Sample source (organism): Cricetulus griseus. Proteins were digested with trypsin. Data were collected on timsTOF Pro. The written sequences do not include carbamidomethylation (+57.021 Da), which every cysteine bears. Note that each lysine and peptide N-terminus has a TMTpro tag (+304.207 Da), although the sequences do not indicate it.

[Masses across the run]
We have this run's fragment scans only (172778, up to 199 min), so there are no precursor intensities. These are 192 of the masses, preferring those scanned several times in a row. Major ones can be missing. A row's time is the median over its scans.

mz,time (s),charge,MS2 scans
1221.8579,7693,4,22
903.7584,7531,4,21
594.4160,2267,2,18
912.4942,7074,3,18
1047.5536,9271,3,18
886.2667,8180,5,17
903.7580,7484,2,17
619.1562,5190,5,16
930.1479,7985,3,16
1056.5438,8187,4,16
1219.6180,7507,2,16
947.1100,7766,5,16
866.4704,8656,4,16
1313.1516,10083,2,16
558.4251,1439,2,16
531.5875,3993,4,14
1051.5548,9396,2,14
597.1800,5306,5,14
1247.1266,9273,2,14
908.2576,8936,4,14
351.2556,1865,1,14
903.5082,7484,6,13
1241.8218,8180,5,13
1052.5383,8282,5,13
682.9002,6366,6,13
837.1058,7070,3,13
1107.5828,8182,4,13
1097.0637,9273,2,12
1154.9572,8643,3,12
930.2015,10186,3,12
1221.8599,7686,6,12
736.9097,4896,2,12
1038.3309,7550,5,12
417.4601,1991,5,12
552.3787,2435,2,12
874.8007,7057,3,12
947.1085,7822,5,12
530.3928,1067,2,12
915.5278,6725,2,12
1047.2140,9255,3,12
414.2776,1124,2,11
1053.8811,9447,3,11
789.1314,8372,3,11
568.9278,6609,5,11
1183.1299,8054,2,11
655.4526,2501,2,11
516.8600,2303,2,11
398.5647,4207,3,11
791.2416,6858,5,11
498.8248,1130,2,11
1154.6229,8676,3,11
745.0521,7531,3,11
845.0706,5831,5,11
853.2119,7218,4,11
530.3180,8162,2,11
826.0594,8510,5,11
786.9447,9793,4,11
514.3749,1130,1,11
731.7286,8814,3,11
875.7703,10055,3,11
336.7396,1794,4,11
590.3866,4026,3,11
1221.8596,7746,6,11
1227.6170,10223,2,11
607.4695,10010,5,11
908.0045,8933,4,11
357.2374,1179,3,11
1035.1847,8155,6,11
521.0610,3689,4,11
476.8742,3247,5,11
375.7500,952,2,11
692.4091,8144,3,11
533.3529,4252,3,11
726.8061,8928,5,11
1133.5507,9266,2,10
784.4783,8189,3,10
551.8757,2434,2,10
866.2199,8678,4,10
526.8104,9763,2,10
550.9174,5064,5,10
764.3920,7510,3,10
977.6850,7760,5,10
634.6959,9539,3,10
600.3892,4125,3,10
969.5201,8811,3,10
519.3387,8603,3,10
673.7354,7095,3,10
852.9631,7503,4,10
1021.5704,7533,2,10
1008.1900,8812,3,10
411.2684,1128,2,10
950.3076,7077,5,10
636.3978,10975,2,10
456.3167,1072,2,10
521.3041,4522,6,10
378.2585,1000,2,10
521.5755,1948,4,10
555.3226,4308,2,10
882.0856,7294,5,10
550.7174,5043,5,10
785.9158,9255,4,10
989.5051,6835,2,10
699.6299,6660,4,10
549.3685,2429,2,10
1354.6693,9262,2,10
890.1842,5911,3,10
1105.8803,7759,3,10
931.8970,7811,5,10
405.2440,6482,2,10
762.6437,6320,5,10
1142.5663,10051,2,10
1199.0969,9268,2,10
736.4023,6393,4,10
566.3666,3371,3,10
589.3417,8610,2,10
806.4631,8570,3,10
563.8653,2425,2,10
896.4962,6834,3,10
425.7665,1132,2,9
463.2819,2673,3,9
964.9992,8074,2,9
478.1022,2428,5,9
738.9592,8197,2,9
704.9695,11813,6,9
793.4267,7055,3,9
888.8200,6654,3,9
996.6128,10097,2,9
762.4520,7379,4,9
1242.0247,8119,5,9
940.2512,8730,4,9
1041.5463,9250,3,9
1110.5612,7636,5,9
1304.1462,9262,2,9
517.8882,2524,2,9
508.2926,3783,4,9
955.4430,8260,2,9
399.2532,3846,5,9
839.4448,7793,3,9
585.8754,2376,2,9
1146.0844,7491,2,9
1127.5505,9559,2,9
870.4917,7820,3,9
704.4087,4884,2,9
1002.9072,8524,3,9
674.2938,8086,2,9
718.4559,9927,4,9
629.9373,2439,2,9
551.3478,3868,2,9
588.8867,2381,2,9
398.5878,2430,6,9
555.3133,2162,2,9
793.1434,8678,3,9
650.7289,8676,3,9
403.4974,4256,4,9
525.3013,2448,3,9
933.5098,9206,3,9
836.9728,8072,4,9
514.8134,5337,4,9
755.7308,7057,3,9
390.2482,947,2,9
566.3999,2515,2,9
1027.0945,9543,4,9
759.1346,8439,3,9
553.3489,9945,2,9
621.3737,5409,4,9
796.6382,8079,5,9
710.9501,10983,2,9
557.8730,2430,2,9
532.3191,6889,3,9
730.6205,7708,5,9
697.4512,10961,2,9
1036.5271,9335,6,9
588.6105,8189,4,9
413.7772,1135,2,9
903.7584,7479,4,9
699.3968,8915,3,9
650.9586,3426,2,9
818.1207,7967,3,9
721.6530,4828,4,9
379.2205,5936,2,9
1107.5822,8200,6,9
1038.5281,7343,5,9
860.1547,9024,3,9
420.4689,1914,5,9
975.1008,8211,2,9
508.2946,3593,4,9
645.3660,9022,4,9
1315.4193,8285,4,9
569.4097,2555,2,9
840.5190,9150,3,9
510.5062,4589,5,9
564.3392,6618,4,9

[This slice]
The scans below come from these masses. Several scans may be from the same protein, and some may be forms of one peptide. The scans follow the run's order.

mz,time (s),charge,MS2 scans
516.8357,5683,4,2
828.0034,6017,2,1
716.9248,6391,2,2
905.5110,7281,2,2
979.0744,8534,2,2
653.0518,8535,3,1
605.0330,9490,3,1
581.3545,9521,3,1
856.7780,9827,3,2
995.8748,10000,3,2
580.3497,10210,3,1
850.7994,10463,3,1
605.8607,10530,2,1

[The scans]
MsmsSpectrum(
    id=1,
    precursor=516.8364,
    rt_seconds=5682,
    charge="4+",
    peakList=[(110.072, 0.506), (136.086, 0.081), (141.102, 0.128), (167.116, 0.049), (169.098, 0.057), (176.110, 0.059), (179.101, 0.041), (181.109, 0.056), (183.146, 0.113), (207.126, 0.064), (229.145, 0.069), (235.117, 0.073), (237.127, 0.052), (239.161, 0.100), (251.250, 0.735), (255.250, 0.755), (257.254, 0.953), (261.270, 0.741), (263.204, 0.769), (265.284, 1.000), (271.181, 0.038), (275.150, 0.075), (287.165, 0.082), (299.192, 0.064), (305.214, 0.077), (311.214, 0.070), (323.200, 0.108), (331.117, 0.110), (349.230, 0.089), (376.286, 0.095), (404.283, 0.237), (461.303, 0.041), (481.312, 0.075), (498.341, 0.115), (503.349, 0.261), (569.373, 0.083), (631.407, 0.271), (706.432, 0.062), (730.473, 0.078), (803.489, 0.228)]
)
Ranked matches:
1. VVQVVKPHAPLIR	high
Assignments:
110.07	immonium H
631.41	b(3)
503.35	b(2)
404.28	b(1)
803.49	y(7)
498.34	y(4)
376.29	a(1)
569.37	y(5)
730.47	b(4)
305.21	whole tag
481.31	y(4)-NH3
706.43	y(6)

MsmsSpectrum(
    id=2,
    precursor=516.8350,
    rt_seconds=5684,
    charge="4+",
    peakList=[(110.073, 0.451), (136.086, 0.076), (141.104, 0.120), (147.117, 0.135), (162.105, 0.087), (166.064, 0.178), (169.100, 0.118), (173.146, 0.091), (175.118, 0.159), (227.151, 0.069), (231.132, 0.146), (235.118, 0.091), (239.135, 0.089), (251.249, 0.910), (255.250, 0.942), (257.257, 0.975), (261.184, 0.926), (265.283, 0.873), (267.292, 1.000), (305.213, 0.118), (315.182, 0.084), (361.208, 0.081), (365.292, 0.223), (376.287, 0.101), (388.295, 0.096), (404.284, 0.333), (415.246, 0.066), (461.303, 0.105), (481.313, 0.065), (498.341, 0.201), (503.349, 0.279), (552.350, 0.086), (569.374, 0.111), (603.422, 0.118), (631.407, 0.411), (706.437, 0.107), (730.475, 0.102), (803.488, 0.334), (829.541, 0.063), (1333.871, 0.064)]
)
The same precursor as scan 1 and at about the same time. Shared peaks include scan 1's b(1), b(2), b(3), b(4), y(4), y(5), y(6) and y(7).
Ranked matches:
1. VVQVVKPHAPLIR	high
Assignments:
110.07	immonium H
631.41	b(3)
803.49	y(7)
404.28	b(1)
503.35	b(2)
498.34	y(4)
175.12	y(1)
305.21	whole tag
569.37	y(5)
706.44	y(6)
730.48	b(4)
376.29	a(1)
552.35	y(5)-NH3
481.31	y(4)-NH3
829.54	b(5)

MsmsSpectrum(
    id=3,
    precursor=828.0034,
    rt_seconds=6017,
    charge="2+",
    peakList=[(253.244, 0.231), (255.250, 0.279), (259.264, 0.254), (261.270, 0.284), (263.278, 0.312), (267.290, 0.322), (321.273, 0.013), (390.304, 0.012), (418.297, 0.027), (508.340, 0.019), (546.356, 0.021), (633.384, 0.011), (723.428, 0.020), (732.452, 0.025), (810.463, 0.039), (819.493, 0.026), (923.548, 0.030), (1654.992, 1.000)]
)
Ranked matches:
1. IQSVLSSQGK	fairly high
Assignments:
1654.99	prec
810.46	y(5)
923.55	y(6)
418.30	b(1)
819.49	prec-NH3(2+)
732.45	b(4)
546.36	b(2)
723.43	y(4)
508.34	y(2)
390.30	a(1)
633.38	b(3)

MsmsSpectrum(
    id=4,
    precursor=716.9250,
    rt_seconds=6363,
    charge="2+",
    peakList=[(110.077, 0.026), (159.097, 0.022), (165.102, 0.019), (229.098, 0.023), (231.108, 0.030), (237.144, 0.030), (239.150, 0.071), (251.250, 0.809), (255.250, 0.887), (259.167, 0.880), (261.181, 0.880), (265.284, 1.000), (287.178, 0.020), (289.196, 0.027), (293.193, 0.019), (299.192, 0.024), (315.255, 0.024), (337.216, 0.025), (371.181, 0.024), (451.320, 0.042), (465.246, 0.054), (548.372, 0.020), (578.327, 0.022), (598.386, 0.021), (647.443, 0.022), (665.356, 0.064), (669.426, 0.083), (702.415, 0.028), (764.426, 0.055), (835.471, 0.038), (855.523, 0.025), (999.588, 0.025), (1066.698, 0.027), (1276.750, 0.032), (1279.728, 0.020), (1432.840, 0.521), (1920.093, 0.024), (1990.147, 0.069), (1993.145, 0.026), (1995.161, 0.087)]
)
Ranked matches:
1. CLSVAFK	fairly high
Assignments:
1432.84	prec
669.43	y(3)
665.36	b(3)
764.43	b(4)
465.25	b(1)
451.32	y(1)
835.47	b(5)
855.52	y(5)
578.33	b(2)
598.39	y(2)

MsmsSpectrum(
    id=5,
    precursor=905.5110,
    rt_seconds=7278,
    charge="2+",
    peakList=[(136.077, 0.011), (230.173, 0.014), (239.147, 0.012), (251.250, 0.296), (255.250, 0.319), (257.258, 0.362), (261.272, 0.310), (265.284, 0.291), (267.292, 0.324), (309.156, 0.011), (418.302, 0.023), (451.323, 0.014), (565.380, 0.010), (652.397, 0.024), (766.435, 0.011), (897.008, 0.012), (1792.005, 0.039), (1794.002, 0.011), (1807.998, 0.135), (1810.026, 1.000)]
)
Ranked matches:
1. IFSNTESYLK	fairly high
Assignments:
1810.03	prec
652.40	b(3)
418.30	b(1)
451.32	y(1)
897.01	prec-NH3(2+)
766.44	b(4)
136.08	immonium Y

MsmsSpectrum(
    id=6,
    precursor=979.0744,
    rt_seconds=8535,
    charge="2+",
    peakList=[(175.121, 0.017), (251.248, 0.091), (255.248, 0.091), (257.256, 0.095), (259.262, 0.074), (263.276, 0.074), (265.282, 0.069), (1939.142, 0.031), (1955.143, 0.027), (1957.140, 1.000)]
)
Ranked matches:
1. SLEQNIQLPAALLSR	low
Assignments:
1957.14	prec
175.12	y(1)

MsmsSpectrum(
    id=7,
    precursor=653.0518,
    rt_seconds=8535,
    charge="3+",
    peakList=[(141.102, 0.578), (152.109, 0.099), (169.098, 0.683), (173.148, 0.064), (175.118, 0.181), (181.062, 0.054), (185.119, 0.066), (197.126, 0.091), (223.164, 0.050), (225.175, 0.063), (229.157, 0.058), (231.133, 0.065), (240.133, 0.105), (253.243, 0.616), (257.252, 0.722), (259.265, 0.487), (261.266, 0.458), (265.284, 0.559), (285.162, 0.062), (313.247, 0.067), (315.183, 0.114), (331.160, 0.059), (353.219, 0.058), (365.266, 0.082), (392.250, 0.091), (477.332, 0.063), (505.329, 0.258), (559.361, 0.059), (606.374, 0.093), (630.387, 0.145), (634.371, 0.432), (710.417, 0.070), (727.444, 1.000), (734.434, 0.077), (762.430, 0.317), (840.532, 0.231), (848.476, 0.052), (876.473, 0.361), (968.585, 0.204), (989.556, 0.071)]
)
Ranked matches:
1. SLEQNIQLPAALLSR	high
Assignments:
727.44	y(7)
634.37	b(3)
876.47	b(5)
762.43	b(4)
505.33	b(2)
840.53	y(8)
968.59	y(9)
175.12	y(1)
630.39	y(6)
240.13	int PAA
606.37	a(3)
734.43	a(4)
989.56	b(6)
710.42	y(7)-NH3
477.33	a(2)
353.22	int LPAA
848.48	a(5)

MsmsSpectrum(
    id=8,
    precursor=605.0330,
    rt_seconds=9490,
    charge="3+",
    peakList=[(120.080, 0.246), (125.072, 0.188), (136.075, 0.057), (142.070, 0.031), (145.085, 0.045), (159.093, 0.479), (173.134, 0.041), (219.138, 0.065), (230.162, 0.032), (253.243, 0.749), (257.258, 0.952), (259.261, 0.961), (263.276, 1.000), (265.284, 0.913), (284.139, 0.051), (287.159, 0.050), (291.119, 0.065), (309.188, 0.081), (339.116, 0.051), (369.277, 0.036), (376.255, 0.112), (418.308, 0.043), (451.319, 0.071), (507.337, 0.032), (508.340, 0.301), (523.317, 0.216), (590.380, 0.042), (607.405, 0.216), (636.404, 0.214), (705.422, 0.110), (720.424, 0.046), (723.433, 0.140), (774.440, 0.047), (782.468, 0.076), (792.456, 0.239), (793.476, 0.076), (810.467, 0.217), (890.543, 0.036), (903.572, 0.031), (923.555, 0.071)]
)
Ranked matches:
1. AFLSSLPWVGK	high
Assignments:
159.09	immonium W
508.34	y(2)
120.08	immonium F
792.46	b(5)-H2O
810.47	b(5)
523.32	b(2)
607.41	y(3)
636.40	b(3)
723.43	b(4)
376.26	b(1)
705.42	b(4)-H2O
782.47	a(5)
793.48	y(4)
451.32	y(1)
923.56	b(6)
590.38	y(3)-NH3
890.54	y(5)

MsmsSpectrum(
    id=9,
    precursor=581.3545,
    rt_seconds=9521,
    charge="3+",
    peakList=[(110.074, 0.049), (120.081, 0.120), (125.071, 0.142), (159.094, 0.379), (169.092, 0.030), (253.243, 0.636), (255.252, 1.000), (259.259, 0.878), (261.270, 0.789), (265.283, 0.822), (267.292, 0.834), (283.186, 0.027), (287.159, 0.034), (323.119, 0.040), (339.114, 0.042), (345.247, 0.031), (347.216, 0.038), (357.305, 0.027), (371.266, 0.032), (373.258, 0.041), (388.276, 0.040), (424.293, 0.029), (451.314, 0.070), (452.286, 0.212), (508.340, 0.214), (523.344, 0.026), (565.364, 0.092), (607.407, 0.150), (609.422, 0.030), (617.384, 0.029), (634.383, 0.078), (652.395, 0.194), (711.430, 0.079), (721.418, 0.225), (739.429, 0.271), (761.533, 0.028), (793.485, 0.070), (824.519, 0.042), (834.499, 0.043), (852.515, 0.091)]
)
Against scan 8, the neutral mass is about 71.04 Da lighter. The peaks in common include scan 8's y(1), y(2), y(3) and y(4). Shifted by that mass: scan 8's b(2) to 452.29 (b(1) here), b(3) to 565.36 (b(2) here), b(4) to 652.40 (b(3) here), b(5) to 739.43 (b(4) here), b(6) to 852.52 (b(5) here).
Ranked matches:
1. FLSSLPWVGK	high
Assignments:
159.09	immonium W
739.43	b(4)
721.42	b(4)-H2O
508.34	y(2)
452.29	b(1)
652.40	b(3)
607.41	y(3)
120.08	immonium F
565.36	b(2)
852.52	b(5)
711.43	a(4)
634.38	b(3)-H2O
451.31	y(1)
793.49	y(4)
834.50	b(5)-H2O
824.52	a(5)

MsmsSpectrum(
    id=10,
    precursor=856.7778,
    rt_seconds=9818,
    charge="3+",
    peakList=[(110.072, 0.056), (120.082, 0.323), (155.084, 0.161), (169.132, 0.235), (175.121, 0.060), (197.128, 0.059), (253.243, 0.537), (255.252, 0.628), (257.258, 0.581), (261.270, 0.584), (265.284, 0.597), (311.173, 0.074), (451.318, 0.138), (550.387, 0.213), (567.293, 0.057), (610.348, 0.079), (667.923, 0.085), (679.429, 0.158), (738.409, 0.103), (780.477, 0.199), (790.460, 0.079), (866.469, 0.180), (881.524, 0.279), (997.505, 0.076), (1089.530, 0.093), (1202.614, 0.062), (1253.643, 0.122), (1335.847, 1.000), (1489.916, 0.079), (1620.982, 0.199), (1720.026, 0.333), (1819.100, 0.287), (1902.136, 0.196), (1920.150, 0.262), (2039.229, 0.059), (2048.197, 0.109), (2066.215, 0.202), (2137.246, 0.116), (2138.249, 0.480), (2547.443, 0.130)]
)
Ranked matches:
1. TGFQQMAQGLLSETFLEAHR	fairly high
Assignments:
120.08	immonium F
866.47	b(5)
738.41	b(4)
1089.53	y(9)
610.35	b(3)
997.51	b(6)
1202.61	y(10)
175.12	y(1)
110.07	immonium H
Probable second peptide in the scan: VETGVLKPGMVVTFAPVNVTTEVK (4+, m/z 857.76): y(1) 451.32, y(2) 550.39, y(3) 679.43, y(4) 780.48, b(5) 790.46, y(5) 881.52, b(7) 1335.85, b(9) 1489.92, b(11) 1720.03, b(12) 1819.10, b(13) 1920.15, b(15) 2138.25

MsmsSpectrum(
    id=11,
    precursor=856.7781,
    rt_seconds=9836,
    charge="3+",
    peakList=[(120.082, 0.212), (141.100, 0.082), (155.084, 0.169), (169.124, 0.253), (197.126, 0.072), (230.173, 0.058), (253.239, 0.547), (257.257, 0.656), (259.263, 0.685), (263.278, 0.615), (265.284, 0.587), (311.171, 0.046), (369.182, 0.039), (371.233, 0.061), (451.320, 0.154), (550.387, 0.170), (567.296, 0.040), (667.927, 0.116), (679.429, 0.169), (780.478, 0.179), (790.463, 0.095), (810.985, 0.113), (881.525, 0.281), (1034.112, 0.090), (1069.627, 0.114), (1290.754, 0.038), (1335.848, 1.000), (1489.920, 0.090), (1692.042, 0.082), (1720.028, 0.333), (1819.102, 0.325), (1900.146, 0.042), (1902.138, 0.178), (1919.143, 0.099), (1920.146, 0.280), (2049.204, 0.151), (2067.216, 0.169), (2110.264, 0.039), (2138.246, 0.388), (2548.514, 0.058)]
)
Ranked matches:
1. TGFQQMAQGLLSETFLEAHR	low
Assignments:
120.08	immonium F
Probable second peptide in the scan: VETGVLKPGMVVTFAPVNVTTEVK (4+, m/z 857.76): y(1) 451.32, y(2) 550.39, y(3) 679.43, y(4) 780.48, b(5) 790.46, y(5) 881.53, y(9) 1290.75, b(7) 1335.85, b(9) 1489.92, b(11) 1720.03, b(12) 1819.10, b(13) 1920.15, b(14) 2067.22, b(15) 2138.25

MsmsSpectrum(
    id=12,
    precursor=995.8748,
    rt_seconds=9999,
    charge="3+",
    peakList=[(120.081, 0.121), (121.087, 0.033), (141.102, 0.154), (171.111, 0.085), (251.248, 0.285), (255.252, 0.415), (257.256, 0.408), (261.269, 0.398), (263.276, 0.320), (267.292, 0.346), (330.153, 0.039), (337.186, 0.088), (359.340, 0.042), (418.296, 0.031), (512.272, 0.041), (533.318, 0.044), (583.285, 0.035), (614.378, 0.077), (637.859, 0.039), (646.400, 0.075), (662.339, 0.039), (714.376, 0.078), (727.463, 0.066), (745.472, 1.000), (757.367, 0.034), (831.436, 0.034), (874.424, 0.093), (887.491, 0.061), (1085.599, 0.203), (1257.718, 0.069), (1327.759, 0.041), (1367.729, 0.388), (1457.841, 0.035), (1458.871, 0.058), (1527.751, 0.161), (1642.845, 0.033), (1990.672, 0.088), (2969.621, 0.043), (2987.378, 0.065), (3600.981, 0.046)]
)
Ranked matches:
1. LDIVPPTFSALCPANPTCIYK	high
Assignments:
745.47	b(4)
1367.73	y(9)
1085.60	y(6)
1527.75	y(10)
120.08	immonium F
614.38	y(2)
646.40	b(3)
727.46	y(3)
887.49	y(4)
533.32	b(2)
1327.76	b(10)-H2O
418.30	b(1)

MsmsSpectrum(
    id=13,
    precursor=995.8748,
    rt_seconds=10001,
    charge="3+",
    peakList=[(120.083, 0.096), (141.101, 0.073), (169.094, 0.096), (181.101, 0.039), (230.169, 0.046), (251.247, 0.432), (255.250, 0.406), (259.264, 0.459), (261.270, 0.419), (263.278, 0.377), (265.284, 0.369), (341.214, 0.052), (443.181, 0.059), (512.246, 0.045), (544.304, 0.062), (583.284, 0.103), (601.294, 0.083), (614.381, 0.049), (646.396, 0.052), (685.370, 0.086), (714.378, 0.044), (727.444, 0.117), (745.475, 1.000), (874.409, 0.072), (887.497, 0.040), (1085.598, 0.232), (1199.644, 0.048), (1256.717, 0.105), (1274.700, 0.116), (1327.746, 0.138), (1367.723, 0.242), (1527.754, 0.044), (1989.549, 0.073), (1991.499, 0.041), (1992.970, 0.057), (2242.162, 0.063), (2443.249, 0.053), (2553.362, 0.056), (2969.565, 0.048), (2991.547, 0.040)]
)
The same precursor as scan 12 and at about the same time. Shared peaks include that scan's b(4), y(2), y(4), y(6), y(9) and y(10).
Ranked matches:
1. LDIVPPTFSALCPANPTCIYK	fairly high
Assignments:
745.48	b(4)
1367.72	y(9)
1085.60	y(6)
1327.75	b(10)-H2O
1256.72	b(9)-H2O
120.08	immonium F
601.29	int PPTFSA
614.38	y(2)
1199.64	y(7)
1527.75	y(10)
887.50	y(4)

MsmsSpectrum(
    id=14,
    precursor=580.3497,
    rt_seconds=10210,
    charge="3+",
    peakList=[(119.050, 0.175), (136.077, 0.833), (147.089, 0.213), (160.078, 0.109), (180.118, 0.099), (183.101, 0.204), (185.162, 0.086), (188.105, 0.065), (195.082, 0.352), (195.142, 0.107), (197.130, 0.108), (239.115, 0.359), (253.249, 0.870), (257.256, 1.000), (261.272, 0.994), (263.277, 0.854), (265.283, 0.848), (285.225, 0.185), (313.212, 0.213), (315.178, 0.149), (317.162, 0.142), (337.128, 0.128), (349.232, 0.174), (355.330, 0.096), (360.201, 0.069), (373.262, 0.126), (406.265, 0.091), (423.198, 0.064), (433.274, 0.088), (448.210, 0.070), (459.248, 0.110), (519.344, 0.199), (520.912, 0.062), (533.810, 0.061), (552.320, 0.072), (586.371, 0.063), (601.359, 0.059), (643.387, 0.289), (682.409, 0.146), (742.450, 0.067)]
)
Ranked matches:
1. TIYTTLVGLLNAR	medium
Assignments:
136.08	immonium Y
643.39	y(6)
519.34	b(2)
682.41	b(3)
406.27	b(1)
360.20	y(3)
742.45	y(7)
586.37	y(5)

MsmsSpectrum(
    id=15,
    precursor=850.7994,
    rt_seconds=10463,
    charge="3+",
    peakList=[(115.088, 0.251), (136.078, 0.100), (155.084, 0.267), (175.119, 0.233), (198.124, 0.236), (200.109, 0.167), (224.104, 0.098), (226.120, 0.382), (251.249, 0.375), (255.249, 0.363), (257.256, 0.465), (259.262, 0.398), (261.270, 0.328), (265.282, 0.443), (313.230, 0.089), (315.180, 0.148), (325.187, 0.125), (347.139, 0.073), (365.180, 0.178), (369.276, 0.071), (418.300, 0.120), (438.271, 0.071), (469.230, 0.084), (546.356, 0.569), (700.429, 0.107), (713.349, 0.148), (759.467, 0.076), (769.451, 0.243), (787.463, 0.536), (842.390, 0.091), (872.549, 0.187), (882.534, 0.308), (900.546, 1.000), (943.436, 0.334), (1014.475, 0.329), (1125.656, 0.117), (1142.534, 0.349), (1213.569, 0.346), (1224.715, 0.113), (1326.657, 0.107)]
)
Ranked matches:
1. LQPGSLPQVLAQATEMLYMR	high
Assignments:
900.55	b(6)
546.36	b(2)
787.46	b(5)
226.12	int QP
1142.53	y(9)
1213.57	y(10)
943.44	y(7)
1014.48	y(8)
882.53	b(6)-H2O
769.45	b(5)-H2O
198.12	int QP-CO
175.12	y(1)
872.55	a(6)
713.35	y(5)
325.19	int PQV
418.30	b(1)
1125.66	b(8)
1224.72	b(9)
700.43	b(4)
1326.66	y(11)
136.08	immonium Y
842.39	y(6)
759.47	a(5)
438.27	int LPQV

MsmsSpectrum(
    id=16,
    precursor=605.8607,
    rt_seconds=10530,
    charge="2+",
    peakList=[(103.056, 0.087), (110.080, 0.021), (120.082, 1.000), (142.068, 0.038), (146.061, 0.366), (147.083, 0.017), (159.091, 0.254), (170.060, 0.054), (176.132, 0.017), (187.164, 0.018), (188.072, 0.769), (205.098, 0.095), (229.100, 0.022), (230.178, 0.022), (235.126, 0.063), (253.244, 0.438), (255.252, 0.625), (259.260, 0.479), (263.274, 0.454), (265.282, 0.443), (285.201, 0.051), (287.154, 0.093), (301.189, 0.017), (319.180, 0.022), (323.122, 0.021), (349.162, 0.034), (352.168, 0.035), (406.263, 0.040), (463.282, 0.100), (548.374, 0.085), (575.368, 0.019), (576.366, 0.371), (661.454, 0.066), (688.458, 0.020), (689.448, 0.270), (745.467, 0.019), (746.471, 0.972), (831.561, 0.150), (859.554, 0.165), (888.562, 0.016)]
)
Ranked matches:
1. TGLLGIFW	high
Assignments:
120.08	immonium F
746.47	b(5)
576.37	b(3)
689.45	b(4)
159.09	immonium W
859.55	b(6)
831.56	a(6)
463.28	b(2)
205.10	y(1)
548.37	a(3)
661.45	a(4)
406.26	b(1)
352.17	y(2)

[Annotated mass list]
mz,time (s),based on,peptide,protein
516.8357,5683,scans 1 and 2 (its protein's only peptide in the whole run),VVQVVKPHAPLIR,Kgd4 (rests on one peptide)
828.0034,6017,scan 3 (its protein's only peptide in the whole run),IQSVLSSQGK,Gm2a (rests on one peptide)
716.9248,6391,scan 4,CLSVAFK,Ncbp1
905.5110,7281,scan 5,IFSNTESYLK,Ncbp1
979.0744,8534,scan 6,SLEQNIQLPAALLSR (uncertain),"Mcm7, if the peptide is right"
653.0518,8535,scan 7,SLEQNIQLPAALLSR,Mcm7
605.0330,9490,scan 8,AFLSSLPWVGK,Ncbp1
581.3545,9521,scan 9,FLSSLPWVGK,Ncbp1
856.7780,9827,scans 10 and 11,TGFQQMAQGLLSETFLEAHR,Mcm7
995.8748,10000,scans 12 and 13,LDIVPPTFSALCPANPTCIYK,Ncbp1
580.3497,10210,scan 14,TIYTTLVGLLNAR (uncertain),"Ncbp1, if the peptide is right"
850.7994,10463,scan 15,LQPGSLPQVLAQATEMLYMR,Ncbp1
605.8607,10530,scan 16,TGLLGIFW,Protein kish (A0A061ICQ1)

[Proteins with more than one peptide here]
- Scans 4, 5, 8, 9, 12, 13 and 15: 6 peptides of Nuclear cap-binding protein subunit 1 (Ncbp1, A0A8C2MCE4). These scans cover residues 173-183, 196-205, 383-402, 467-487 and 504-510 of its 791 residues. Scan 14 may belong here too.
- Scans 7 and 10: 2 peptides of DNA replication licensing factor MCM7 (Mcm7, A0A8C2MVH8). These scans cover residues 283-302 and 500-514 of its 719 residues. Scans 6 and 11 may belong here too.